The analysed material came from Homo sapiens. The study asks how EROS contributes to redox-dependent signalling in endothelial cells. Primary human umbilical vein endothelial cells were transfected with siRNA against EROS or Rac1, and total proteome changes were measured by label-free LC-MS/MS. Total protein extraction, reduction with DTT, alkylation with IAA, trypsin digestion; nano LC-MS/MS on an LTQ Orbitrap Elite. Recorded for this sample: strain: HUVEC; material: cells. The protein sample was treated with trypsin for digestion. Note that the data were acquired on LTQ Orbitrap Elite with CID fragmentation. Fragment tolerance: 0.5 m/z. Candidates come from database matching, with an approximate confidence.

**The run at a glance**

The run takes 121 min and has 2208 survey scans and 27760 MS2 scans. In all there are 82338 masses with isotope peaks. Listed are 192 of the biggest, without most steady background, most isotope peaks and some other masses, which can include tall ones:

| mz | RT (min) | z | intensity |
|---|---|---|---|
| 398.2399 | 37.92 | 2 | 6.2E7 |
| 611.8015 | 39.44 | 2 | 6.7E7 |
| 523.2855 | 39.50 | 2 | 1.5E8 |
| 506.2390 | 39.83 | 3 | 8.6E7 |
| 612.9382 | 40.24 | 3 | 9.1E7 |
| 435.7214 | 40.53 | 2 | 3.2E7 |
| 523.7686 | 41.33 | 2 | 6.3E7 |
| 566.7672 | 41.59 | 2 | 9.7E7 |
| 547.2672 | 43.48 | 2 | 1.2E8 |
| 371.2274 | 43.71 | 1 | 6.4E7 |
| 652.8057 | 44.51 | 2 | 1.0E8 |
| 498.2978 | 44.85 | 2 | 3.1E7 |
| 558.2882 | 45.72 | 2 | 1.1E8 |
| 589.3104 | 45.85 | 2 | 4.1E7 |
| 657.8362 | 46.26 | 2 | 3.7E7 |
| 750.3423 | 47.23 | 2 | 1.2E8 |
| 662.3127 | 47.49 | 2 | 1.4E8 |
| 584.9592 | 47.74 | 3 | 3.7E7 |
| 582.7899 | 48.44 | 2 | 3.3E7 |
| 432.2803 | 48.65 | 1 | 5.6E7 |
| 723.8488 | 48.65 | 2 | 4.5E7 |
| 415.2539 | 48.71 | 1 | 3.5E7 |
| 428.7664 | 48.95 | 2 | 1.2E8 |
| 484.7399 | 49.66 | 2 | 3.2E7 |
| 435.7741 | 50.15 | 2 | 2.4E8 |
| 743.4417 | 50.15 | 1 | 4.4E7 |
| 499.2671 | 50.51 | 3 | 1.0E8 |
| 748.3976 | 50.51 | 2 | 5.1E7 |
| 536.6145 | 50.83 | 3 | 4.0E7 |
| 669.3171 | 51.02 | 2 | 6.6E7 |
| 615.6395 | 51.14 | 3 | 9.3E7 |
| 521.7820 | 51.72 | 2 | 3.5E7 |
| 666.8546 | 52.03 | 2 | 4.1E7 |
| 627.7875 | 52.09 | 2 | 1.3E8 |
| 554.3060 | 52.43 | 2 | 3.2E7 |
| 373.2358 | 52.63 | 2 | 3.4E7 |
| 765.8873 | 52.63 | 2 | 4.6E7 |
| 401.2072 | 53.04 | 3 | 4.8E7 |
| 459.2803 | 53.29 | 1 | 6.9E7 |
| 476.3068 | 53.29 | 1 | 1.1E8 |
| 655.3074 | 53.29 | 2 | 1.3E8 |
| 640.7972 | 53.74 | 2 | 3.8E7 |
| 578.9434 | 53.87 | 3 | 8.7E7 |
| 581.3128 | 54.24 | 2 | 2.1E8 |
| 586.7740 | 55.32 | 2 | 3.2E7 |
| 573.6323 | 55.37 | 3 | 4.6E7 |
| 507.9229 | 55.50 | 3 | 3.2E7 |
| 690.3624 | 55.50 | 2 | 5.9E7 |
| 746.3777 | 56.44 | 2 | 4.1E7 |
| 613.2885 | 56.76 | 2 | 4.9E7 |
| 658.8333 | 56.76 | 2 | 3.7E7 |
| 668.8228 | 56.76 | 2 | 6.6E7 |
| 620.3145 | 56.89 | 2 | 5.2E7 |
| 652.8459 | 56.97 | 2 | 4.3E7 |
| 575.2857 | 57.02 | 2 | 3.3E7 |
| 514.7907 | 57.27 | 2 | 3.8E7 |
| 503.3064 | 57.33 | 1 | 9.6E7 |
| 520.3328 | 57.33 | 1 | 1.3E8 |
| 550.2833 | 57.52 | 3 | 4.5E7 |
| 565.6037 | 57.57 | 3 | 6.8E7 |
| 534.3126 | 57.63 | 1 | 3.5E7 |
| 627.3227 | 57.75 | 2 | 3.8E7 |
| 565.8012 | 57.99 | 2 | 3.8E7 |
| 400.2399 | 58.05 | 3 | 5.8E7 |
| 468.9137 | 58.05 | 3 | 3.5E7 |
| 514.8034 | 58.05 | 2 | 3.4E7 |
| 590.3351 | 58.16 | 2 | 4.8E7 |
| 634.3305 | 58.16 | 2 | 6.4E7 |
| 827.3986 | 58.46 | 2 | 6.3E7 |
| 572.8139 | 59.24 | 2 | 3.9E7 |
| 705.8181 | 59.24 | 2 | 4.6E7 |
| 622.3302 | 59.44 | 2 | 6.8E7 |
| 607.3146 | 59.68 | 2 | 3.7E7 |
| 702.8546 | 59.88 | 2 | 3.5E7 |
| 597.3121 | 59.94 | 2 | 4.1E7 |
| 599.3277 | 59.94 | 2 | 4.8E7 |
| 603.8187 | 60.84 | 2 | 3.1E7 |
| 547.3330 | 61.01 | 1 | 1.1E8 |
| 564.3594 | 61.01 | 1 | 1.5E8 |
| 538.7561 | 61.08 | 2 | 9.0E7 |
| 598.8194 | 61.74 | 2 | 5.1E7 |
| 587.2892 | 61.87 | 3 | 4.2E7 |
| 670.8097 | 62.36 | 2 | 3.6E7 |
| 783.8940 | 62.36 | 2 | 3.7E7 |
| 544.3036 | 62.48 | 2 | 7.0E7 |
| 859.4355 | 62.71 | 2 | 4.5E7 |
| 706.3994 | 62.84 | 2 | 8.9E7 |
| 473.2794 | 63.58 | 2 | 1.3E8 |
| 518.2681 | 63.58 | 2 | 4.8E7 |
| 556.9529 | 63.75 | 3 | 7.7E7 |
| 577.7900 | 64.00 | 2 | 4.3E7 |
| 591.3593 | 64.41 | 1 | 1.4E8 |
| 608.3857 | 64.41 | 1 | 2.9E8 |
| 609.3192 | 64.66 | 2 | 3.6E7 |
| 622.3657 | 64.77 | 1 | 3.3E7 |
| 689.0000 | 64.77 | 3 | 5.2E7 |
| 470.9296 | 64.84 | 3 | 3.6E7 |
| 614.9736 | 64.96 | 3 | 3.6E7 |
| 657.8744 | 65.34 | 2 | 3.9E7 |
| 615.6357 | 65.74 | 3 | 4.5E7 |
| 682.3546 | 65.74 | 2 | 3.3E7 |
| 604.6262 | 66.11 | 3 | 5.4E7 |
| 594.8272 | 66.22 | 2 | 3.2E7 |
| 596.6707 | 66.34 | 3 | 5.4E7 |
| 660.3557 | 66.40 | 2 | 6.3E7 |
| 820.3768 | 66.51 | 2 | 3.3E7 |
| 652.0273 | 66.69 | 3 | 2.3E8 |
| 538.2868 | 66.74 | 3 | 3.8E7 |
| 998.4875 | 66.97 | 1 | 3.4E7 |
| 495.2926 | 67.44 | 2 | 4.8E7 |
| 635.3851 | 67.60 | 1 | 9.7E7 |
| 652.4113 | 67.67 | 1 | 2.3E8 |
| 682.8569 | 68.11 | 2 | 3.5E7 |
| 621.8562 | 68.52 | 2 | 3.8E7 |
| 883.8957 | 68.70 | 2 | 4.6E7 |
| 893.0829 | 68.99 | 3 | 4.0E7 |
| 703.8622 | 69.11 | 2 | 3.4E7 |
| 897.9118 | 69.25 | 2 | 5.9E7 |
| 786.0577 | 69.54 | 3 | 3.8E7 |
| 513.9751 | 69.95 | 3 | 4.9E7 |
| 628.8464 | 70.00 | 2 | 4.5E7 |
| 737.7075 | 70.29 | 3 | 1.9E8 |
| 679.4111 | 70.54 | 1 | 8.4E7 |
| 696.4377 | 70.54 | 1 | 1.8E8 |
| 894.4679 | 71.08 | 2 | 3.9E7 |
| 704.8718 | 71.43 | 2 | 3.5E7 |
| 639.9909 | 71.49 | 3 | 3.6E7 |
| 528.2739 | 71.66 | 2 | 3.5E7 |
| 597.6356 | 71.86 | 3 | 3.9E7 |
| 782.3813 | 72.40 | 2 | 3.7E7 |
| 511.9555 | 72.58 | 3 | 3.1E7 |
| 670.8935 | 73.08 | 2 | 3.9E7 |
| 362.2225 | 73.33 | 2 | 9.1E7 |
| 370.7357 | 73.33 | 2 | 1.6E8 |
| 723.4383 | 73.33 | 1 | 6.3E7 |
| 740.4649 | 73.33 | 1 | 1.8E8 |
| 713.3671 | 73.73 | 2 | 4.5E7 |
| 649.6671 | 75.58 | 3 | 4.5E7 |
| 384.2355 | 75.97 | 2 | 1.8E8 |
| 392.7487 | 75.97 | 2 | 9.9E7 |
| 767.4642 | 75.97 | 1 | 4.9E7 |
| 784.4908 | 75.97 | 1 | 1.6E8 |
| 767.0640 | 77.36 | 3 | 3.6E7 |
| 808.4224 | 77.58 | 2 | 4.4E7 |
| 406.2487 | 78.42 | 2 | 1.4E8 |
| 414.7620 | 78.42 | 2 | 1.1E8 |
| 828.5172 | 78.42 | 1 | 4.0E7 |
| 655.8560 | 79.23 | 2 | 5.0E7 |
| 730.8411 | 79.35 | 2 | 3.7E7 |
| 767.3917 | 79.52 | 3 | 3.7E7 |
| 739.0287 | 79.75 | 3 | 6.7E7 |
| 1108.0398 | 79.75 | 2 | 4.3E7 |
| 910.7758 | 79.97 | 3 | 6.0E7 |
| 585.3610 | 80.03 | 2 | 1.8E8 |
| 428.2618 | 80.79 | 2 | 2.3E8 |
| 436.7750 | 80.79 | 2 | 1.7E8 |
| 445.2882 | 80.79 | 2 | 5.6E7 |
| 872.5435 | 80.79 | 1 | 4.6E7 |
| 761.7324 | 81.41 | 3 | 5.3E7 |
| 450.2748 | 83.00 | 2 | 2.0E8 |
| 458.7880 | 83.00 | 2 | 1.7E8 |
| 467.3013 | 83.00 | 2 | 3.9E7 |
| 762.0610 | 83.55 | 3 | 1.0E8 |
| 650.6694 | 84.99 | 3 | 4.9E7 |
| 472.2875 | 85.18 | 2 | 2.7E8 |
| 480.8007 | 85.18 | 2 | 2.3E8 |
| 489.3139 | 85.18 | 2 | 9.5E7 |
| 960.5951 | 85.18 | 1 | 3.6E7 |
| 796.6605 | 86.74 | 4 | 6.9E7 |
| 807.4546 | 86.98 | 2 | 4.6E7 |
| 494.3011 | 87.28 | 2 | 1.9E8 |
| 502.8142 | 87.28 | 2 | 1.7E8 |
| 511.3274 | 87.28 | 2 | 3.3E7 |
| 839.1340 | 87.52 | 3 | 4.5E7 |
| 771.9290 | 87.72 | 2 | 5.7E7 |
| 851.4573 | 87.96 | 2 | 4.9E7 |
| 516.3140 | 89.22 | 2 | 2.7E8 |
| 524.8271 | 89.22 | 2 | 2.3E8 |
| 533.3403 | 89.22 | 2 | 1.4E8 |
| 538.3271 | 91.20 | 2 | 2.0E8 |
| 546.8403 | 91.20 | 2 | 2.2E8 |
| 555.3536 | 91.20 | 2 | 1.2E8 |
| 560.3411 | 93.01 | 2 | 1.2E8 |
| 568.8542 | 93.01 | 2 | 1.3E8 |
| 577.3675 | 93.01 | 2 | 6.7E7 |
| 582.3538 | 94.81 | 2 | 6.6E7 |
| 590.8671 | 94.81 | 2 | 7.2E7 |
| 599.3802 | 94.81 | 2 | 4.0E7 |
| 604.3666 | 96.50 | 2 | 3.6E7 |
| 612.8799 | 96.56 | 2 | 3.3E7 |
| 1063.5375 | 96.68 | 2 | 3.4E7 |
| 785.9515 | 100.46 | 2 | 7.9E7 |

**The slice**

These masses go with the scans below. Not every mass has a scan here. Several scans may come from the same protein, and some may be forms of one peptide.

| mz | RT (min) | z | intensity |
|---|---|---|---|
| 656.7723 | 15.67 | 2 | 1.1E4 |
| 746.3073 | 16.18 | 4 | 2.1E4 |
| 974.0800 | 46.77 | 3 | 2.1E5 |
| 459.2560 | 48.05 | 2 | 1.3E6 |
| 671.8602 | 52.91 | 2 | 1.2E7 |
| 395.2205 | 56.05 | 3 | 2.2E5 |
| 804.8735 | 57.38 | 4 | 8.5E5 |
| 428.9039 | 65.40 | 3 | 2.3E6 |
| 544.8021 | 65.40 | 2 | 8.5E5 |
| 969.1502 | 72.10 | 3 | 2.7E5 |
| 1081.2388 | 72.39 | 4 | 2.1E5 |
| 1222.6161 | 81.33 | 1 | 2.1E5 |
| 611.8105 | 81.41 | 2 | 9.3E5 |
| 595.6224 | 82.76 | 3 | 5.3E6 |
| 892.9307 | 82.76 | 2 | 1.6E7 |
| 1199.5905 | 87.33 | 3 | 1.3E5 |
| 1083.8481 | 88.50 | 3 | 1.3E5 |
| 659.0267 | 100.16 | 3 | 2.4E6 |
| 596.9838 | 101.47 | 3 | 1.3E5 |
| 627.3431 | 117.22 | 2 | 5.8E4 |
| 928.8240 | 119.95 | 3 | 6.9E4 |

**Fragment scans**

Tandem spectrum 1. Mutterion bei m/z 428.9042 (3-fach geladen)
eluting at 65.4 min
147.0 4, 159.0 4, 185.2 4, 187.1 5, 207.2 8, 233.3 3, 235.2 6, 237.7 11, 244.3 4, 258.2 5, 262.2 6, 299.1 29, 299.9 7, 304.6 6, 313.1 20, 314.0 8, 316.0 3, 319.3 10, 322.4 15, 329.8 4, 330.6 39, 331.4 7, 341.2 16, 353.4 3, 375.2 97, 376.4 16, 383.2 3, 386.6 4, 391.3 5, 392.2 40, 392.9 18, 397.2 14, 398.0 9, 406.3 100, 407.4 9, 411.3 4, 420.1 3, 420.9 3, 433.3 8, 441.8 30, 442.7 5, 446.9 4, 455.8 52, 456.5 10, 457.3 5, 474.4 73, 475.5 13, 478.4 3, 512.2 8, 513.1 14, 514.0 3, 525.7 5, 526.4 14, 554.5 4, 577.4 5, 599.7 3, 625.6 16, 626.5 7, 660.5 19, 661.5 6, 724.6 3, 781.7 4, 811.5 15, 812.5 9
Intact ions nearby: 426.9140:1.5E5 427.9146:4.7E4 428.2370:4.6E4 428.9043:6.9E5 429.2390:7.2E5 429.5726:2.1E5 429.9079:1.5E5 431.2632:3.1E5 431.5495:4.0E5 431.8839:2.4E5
Proposed peptide: NM[Oxidation]LIHGRAMLL
Conf.: 40%
Labelled peaks: 375.2 = b3; 330.6 = y6++; 313.1 = b5++; 660.5 = y6; 625.6 = b5; 626.5 = b5 M+1; 661.5 = y6 M+1; 262.2 = b2

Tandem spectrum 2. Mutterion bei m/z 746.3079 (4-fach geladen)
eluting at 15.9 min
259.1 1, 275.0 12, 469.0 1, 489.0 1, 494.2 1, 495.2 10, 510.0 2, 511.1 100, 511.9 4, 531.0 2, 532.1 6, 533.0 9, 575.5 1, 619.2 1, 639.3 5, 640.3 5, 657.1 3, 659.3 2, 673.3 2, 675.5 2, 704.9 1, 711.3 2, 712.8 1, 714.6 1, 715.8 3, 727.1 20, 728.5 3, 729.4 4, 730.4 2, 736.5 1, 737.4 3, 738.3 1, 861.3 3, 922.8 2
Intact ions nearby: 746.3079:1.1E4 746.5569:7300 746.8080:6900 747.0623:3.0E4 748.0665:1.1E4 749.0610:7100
Proposed peptide: no peptide assigned

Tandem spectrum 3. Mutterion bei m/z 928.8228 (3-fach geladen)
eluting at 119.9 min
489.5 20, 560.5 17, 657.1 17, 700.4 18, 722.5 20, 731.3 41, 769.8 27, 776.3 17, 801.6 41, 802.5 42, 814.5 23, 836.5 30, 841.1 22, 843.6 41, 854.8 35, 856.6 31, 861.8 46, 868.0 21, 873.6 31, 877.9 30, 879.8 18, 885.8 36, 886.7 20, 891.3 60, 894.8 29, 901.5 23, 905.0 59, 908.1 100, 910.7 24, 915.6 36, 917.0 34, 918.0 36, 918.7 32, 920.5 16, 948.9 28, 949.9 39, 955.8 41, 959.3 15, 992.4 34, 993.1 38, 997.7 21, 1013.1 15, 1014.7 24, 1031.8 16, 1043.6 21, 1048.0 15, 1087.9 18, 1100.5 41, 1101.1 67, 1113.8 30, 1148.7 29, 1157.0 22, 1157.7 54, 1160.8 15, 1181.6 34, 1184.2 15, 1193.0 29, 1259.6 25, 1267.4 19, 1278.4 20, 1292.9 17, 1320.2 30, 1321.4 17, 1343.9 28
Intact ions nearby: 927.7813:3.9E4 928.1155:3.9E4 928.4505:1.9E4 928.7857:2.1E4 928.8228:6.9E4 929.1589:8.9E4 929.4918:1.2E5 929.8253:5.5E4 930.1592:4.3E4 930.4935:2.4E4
Proposed peptide: VTLSALDTSESSFTPLVVIELAQDVK + a sodium ion in place of a proton (+21.982 Da) (site open)
Conf.: 90%
Labelled peaks: 802.5 = y7; 731.3 = b14++; 801.6 = b8; 1100.5 = y20++; 885.8 = b17++; 915.6 = y8; 992.4 = b19++ or y18++; 873.6 = y16++; 836.5 = b16++; 1320.2 = b25++; 1113.8 = y10; 1193.0 = y22++; 948.9 = y17++; 1014.7 = y9; 997.7 = y9-NH3; 489.5 = y4; 722.5 = b14-H2O++; 700.4 = b7; 1292.9 = y24++; 560.5 = y5

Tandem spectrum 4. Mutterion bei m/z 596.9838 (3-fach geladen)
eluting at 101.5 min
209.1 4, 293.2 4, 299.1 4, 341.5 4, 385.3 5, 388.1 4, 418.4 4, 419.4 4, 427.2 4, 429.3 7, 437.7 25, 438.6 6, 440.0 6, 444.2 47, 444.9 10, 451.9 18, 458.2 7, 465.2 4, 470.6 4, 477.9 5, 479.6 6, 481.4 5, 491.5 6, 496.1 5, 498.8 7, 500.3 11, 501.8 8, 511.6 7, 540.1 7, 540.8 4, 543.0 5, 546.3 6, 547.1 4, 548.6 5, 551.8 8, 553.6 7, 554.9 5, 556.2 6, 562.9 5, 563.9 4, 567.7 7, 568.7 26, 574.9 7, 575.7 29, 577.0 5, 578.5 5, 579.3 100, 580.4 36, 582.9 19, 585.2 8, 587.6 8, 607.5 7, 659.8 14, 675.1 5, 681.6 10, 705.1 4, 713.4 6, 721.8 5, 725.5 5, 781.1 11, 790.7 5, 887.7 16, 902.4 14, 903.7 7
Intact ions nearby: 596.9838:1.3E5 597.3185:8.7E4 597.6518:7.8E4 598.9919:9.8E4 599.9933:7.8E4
Proposed peptide: SEIATERDLVAWSRR
Conf.: 90%
Labelled peaks: 579.3 = y9++; 444.2 = y7++; 451.9 = b8++; 887.7 = y7; 902.4 = b8; 501.8 = y8++

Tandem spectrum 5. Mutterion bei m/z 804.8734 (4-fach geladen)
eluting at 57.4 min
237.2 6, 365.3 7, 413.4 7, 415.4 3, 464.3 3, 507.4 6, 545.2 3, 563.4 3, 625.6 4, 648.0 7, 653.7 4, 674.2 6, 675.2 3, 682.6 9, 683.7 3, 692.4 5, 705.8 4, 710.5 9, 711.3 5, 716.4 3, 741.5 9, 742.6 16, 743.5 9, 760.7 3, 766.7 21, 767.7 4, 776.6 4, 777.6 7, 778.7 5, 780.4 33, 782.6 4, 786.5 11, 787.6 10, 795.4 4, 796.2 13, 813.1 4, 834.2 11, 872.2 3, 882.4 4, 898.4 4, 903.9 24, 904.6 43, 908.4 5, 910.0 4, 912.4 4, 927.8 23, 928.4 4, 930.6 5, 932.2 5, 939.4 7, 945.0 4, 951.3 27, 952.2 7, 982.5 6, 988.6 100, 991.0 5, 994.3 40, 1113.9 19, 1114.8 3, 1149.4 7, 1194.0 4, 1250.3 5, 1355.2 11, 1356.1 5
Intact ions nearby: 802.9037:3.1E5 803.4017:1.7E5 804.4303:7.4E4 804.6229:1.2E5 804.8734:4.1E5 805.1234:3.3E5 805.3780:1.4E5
Proposed peptide: VHQAAPLSDAPHDDAHGNFQYDHEAFLGR with an M+1 precursor
Conf.: 85%
Labelled peaks: 951.3 = y26+++; 903.9 = y24+++; 927.8 = y25+++; 766.7 = y20+++; 1113.9 = y19++; 1355.2 = y24++; 786.5 = b8-H2O; 710.5 = y18+++; 365.3 = b3; 237.2 = b2; 507.4 = b5; 692.4 = y6; 991.0 = b19++; 1250.3 = y22++; 1194.0 = b22++; 563.4 = y5; 415.4 = y7++

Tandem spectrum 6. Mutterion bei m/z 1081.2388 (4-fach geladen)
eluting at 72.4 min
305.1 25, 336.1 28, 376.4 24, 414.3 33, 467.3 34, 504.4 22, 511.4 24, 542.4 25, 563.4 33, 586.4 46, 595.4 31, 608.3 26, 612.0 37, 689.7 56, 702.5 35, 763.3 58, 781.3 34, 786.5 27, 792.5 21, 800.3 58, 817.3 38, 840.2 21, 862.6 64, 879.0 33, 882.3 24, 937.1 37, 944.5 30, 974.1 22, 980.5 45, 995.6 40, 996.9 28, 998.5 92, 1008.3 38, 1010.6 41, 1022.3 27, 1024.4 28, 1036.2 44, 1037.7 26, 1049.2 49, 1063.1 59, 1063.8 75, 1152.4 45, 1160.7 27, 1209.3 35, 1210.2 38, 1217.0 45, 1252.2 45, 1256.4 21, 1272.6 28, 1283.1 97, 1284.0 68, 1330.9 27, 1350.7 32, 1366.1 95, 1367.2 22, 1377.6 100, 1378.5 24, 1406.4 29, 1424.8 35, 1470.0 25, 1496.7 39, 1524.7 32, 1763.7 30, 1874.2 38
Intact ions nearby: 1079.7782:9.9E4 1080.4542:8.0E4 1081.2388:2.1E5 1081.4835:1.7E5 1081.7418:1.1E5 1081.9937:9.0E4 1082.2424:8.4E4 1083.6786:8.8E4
Proposed peptide: SSISSVLKDPDSNPYSLLDNTESDQTADTDASESHHSTNR with an M+1 precursor
Conf.: 75%
Labelled peaks: 1283.1 = b24++; 1366.1 = y25++; 1152.4 = y21++; 1209.3 = y22++; 563.4 = y10++; 879.0 = y16++; 376.4 = y6++; 882.3 = y24+++

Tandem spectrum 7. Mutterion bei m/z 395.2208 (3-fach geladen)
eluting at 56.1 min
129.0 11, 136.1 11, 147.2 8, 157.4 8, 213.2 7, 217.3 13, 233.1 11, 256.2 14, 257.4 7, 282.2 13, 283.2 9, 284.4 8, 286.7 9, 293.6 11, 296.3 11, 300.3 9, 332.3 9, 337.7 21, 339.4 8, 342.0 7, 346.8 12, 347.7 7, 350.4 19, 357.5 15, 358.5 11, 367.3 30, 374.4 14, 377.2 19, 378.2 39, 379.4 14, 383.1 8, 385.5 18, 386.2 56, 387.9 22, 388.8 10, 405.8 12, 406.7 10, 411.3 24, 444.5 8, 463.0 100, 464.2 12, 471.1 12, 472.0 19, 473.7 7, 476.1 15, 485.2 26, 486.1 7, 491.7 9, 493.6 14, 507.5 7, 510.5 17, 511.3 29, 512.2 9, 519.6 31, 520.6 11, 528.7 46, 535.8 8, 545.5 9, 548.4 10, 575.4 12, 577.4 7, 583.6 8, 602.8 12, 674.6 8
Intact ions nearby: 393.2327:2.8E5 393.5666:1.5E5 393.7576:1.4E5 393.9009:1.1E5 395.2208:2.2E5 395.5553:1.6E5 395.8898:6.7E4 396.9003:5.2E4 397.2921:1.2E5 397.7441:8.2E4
Proposed peptide: KQDLYNKFK
Conf.: 70%
Labelled peaks: 528.7 = y8++; 519.6 = b8++; 485.2 = b4; 350.4 = y5++; 136.1 = imm Y; 147.2 = y1; 486.1 = b4 M+1

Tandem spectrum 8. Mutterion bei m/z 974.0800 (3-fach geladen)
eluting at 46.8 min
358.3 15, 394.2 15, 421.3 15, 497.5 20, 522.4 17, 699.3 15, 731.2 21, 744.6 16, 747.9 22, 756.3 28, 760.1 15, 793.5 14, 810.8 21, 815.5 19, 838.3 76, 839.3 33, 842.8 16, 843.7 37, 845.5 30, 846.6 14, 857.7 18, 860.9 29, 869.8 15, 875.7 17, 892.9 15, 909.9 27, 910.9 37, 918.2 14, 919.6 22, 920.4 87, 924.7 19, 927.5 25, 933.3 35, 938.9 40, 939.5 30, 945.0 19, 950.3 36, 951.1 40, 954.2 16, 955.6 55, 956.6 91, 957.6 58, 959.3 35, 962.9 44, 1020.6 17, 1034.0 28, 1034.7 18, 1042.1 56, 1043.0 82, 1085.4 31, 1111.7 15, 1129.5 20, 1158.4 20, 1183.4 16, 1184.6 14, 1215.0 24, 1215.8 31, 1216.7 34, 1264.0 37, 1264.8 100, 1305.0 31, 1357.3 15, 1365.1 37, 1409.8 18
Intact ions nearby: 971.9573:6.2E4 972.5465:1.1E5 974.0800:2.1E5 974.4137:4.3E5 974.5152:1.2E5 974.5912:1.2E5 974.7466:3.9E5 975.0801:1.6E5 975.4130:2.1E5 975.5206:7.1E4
Proposed peptide: SDNSSHPQKDEGDNPETIMSSGNVNSSS
Conf.: 90%
Labelled peaks: 838.3 = y9; 1042.1 = b19++; 910.9 = b17-H2O++; 1264.0 = b24++; 839.3 = y9 M+1; 1085.4 = b20++; 1215.8 = y23++; 756.3 = b14++; 1034.7 = y20++; 1409.8 = y14; 1183.4 = y12; 699.3 = b13++; 869.8 = b16++; 394.2 = y4; 1184.6 = y12 M+1

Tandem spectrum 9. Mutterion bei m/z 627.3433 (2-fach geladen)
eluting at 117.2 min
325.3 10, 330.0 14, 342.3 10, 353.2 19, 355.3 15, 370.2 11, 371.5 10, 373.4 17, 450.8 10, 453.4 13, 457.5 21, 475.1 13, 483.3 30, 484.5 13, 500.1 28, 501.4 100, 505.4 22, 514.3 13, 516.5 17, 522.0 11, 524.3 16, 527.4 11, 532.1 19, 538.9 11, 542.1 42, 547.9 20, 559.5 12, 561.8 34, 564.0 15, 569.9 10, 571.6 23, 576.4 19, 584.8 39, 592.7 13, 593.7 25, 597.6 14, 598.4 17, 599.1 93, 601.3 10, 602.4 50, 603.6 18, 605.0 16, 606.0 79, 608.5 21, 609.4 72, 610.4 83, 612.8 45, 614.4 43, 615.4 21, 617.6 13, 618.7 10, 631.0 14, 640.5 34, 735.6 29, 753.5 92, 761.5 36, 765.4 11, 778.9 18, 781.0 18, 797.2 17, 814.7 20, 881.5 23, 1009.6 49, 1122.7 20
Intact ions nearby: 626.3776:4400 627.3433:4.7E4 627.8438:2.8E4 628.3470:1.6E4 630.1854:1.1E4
Proposed peptide: DITYFIQQLL
Conf.: 99%
Labelled peaks: 501.4 = y4; 753.5 = b6; 1009.6 = b8; 614.4 = y5; 761.5 = y6; 640.5 = b5; 881.5 = b7; 615.4 = y5 M+1; 1122.7 = b9; 373.4 = y3; 355.3 = y3-H2O

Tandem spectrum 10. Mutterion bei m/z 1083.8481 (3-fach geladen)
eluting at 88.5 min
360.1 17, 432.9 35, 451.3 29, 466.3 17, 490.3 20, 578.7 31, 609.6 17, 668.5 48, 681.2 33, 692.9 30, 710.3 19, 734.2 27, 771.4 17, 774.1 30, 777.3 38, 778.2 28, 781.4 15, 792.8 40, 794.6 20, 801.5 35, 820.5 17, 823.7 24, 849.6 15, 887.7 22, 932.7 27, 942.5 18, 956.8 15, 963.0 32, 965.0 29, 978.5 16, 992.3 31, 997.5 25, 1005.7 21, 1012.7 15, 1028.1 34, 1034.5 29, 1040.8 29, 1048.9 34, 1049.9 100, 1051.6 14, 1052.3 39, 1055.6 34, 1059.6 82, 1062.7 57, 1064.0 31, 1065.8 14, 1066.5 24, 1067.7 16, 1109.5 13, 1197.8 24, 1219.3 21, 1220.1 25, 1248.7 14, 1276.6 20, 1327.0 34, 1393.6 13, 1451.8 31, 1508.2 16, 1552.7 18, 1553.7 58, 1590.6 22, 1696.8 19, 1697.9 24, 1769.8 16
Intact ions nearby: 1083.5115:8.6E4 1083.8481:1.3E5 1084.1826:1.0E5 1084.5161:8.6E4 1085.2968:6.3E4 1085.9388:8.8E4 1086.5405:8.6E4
Proposed peptide: M[Oxidation]GEDMHTIGFGIYEVPEELSGQTNIHLSK with an M+1 precursor
Conf.: 50%
Other contenders: MGEDM[Oxidation]HTIGFGIYEVPEELSGQTNIHLSK with an M+1 precursor (prob. 35%)
These differ only in where the modification sits.
Labelled peaks (best match): 777.3 = y14++; 1327.0 = b24++ or y12; 1451.8 = b26++; 997.5 = y9; 1197.8 = y11; 1066.5 = y10-H2O; 1697.9 = b15 M+1; 1219.3 = b22++; 1696.8 = b15; 1552.7 = y14; 466.3 = b8++ or y4-H2O; 1508.2 = b27++; 1067.7 = y10-H2O M+1

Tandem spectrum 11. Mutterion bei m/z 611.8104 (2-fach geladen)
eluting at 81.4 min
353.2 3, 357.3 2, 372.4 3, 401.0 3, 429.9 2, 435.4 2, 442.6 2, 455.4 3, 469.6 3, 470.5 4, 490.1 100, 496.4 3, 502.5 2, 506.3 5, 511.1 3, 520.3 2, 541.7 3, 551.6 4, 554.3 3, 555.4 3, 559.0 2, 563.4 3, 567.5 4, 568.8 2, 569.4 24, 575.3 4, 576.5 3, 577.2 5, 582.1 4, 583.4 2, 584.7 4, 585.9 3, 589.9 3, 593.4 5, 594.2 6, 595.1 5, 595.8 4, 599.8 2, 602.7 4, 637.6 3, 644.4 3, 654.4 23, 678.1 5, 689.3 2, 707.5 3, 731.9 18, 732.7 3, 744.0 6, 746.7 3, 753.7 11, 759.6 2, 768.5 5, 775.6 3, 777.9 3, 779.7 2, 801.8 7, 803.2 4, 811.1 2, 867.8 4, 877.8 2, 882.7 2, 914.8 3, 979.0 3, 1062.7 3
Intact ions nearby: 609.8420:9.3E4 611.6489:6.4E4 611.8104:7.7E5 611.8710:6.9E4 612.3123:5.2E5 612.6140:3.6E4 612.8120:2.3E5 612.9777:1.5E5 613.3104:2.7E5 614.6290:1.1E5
Proposed peptide: LNLEAINYMAA
Conf.: 98%
Labelled peaks: 569.4 = y5; 654.4 = b6; 753.7 = y7; 768.5 = b7; 470.5 = b4; 1062.7 = b9; 455.4 = y4; 637.6 = b6-NH3; 882.7 = y8

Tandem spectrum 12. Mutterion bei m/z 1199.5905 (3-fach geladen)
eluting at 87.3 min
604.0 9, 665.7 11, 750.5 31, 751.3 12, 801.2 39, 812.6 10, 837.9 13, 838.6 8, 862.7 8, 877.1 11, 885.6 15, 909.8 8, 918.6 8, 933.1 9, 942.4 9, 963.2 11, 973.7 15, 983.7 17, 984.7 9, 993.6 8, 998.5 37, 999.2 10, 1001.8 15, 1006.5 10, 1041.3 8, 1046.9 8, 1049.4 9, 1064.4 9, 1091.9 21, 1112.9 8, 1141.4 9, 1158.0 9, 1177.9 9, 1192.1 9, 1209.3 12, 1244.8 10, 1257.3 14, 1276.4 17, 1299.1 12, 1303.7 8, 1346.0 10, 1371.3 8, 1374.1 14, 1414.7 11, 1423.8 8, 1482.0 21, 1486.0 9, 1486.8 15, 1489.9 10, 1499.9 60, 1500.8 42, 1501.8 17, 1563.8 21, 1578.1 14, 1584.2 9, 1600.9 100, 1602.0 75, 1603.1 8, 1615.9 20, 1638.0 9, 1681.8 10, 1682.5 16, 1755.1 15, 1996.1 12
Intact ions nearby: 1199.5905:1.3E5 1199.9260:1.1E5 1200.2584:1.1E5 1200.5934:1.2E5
Proposed peptide: KLDDQSEDEALELEGPLITPGSGSIYSSPGLYSK with an M+1 precursor
Conf.: 85%
Labelled peaks: 1600.9 = y16; 1602.0 = y16 M+1; 1499.9 = y15; 1500.8 = y15 M+1; 801.2 = y16++; 998.5 = b18++; 750.5 = y15++; 1615.9 = b14; 983.7 = y9-H2O; 885.6 = b16++; 1486.8 = b13; 1996.1 = b18; 1681.8 = b32++; 1244.8 = b11; 1489.9 = y29-H2O++; 942.4 = b17++; 984.7 = y9-H2O M+1; 1049.4 = b19++; 933.1 = b17-H2O++; 838.6 = y8

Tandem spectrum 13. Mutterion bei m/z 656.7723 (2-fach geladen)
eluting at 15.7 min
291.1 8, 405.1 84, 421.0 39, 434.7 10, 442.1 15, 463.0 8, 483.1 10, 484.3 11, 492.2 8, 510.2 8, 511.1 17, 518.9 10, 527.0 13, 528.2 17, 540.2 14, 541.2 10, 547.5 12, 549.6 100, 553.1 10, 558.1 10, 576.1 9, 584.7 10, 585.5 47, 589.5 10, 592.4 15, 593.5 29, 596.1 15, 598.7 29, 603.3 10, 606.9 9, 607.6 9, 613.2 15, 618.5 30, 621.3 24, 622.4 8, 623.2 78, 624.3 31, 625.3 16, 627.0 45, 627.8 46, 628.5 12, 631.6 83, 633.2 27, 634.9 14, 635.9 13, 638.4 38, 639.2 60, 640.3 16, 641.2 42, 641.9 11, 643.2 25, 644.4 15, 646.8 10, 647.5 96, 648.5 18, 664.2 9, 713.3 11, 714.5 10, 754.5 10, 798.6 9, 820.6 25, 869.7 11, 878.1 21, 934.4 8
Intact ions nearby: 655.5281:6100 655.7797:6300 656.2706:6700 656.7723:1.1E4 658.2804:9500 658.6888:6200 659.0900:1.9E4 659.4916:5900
Proposed peptide: unknown

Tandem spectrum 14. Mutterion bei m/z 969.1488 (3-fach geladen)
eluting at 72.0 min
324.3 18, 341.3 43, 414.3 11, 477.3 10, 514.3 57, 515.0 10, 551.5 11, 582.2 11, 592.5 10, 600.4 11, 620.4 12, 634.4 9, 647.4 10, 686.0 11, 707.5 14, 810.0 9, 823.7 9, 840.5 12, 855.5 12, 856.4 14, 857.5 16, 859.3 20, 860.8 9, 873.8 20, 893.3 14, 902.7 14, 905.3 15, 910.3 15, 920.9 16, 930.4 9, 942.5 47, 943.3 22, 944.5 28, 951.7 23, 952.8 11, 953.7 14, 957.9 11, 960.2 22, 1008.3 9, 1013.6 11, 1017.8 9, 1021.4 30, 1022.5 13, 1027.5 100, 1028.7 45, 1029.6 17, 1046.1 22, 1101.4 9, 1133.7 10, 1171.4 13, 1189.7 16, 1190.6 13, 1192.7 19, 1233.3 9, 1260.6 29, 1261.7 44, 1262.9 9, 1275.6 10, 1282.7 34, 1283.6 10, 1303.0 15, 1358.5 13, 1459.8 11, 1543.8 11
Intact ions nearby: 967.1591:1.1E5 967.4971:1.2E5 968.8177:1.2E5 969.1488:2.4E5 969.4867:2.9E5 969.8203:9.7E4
Proposed peptide: GPQSNYGGPYPAAPTFGSQPGPPQPLPPK with an M+1 precursor
Conf.: 85%
Labelled peaks: 1027.5 = y10; 514.3 = y10++; 942.5 = y19++; 1028.7 = y10 M+1; 341.3 = y3; 1282.7 = b26++; 1021.4 = b10; 1260.6 = b13; 324.3 = b6++ or y3-NH3; 1189.7 = b12; 1022.5 = b10 M+1; 1190.6 = b12 M+1; 840.5 = b9-H2O; 855.5 = y8-H2O; 551.5 = y5; 647.4 = b6; 1101.4 = y22++ or b11-NH3; 930.4 = y9 or b19-H2O++

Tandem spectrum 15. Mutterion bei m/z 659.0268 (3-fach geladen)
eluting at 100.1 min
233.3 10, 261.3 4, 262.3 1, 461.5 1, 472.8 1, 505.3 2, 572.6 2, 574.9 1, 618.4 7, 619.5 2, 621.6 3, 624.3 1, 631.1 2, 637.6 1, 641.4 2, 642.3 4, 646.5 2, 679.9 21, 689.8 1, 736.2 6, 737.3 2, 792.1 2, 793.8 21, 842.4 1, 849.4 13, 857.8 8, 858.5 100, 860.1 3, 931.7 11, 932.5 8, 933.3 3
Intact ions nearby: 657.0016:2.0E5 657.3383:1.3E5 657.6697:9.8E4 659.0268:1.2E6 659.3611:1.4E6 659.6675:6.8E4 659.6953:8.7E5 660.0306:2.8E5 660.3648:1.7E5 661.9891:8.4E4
Proposed peptide: MQSRLLLLGAPGGHGGPASR
Conf.: 90%
Other contenders: IFEDIPTLEDLAETLKK (prob. 5%)
More than one peptide fits the precursor and some of the fragments.
Labelled peaks (best match): 858.5 = y18++; 849.4 = y18-H2O++ or b18-NH3++; 857.8 = b18++

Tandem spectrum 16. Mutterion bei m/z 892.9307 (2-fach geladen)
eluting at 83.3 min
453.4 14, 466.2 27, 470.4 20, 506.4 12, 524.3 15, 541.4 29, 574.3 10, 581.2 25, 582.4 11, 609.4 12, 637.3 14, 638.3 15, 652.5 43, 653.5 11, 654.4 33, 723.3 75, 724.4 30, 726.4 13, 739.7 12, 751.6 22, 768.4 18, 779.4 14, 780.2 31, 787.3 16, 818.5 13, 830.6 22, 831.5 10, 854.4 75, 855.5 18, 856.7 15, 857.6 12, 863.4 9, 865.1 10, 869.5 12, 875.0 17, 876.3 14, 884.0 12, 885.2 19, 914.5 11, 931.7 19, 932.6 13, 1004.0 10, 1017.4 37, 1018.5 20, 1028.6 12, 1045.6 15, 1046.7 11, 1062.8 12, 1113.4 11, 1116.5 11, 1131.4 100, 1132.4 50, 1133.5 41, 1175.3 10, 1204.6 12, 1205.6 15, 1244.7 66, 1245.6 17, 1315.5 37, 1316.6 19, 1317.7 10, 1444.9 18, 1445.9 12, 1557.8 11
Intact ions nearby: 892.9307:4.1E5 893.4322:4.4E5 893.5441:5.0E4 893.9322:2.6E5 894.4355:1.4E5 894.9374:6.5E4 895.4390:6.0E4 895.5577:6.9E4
Compared with scan 11, this peptide measures about 562.24 Da heavier. Shared peaks include that scan's b4, b6 and b7. Shifted by that mass: that scan's y4 to 1017.4 (y9 here), y5 to 1131.4 (y10 here), y7 to 1315.5 (y12 here), y8 to 1444.9 (y13 here).
Proposed peptide: LNLEAINYMAADGDFK
Conf.: 99%
Labelled peaks: 1131.4 = y10; 854.4 = y8; 723.3 = y7; 1244.7 = y11; 1132.4 = y10 M+1; 652.5 = y6; 1017.4 = y9; 1315.5 = y12; 654.4 = b6; 724.4 = y7 M+1; 541.4 = b5; 466.2 = y4; 581.2 = y5; 751.6 = b7-NH3; 470.4 = b4; 1018.5 = y9 M+1; 1316.6 = y12 M+1; 931.7 = b8; 768.4 = b7; 855.5 = y8 M+1; 1444.9 = y13; 1245.6 = y11 M+1; 524.3 = b5-NH3; 779.4 = y14++; 637.3 = b6-NH3; 453.4 = b4-NH3; 932.6 = b8 M+1; 1204.6 = b11; 884.0 = parent-H2O++; 1445.9 = y13 M+1; 1113.4 = y10-H2O; 1557.8 = y14; 914.5 = b8-NH3; 1116.5 = b10-NH3; 582.4 = y5 M+1; 653.5 = y6 M+1

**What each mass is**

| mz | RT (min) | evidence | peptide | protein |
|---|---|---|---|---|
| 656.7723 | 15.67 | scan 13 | unknown | - |
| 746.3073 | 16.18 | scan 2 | unknown | - |
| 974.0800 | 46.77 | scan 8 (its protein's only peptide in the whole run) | SDNSSHPQKDEGDNPETIMSSGNVNSSS | S1PR1 (rests on one peptide) |
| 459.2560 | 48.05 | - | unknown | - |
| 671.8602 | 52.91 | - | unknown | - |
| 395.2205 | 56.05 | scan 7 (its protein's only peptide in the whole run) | KQDLYNKFK (uncertain) | IFNLR1, if the peptide is right (rests on one peptide) |
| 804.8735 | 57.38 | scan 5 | VHQAAPLSDAPHDDAHGNFQYDHEAFLGR with an M+1 precursor | RCN3 |
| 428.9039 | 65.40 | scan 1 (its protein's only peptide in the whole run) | NM[Oxidation]LIHGRAMLL (only a guess) | ATR, if the peptide is right (rests on one peptide) |
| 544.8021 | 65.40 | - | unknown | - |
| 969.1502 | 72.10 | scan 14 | GPQSNYGGPYPAAPTFGSQPGPPQPLPPK with an M+1 precursor | SEC24C |
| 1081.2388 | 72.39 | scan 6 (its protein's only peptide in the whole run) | SSISSVLKDPDSNPYSLLDNTESDQTADTDASESHHSTNR with an M+1 precursor (uncertain) | FXR1, if the peptide is right (rests on one peptide) |
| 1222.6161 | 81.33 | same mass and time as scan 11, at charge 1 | LNLEAINYMAA | LGALS1 |
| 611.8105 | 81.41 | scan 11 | LNLEAINYMAA | LGALS1 |
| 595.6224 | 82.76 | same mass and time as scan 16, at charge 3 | LNLEAINYMAADGDFK | LGALS1 |
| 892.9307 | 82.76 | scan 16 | LNLEAINYMAADGDFK | LGALS1 |
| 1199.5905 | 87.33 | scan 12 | KLDDQSEDEALELEGPLITPGSGSIYSSPGLYSK with an M+1 precursor | FERMT2 |
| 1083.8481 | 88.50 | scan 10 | M[Oxidation]GEDMHTIGFGIYEVPEELSGQTNIHLSK with an M+1 precursor (site uncertain) | CAPN2 |
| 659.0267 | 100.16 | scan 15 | MQSRLLLLGAPGGHGGPASR | VWA8 |
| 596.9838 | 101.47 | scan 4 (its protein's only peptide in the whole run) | SEIATERDLVAWSRR | PHIP (rests on one peptide) |
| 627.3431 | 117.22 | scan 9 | DITYFIQQLL | ACTR3 (or a close relative) |
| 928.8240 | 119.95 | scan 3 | VTLSALDTSESSFTPLVVIELAQDVK with a sodium ion in place of a proton (+21.982 Da); the site is not settled | ANO10 |

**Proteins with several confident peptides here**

- Scans 11 and 16: 2 peptides of Galectin-1 (LGALS1, P09382). These scans cover residues 113-128 of its 135 residues.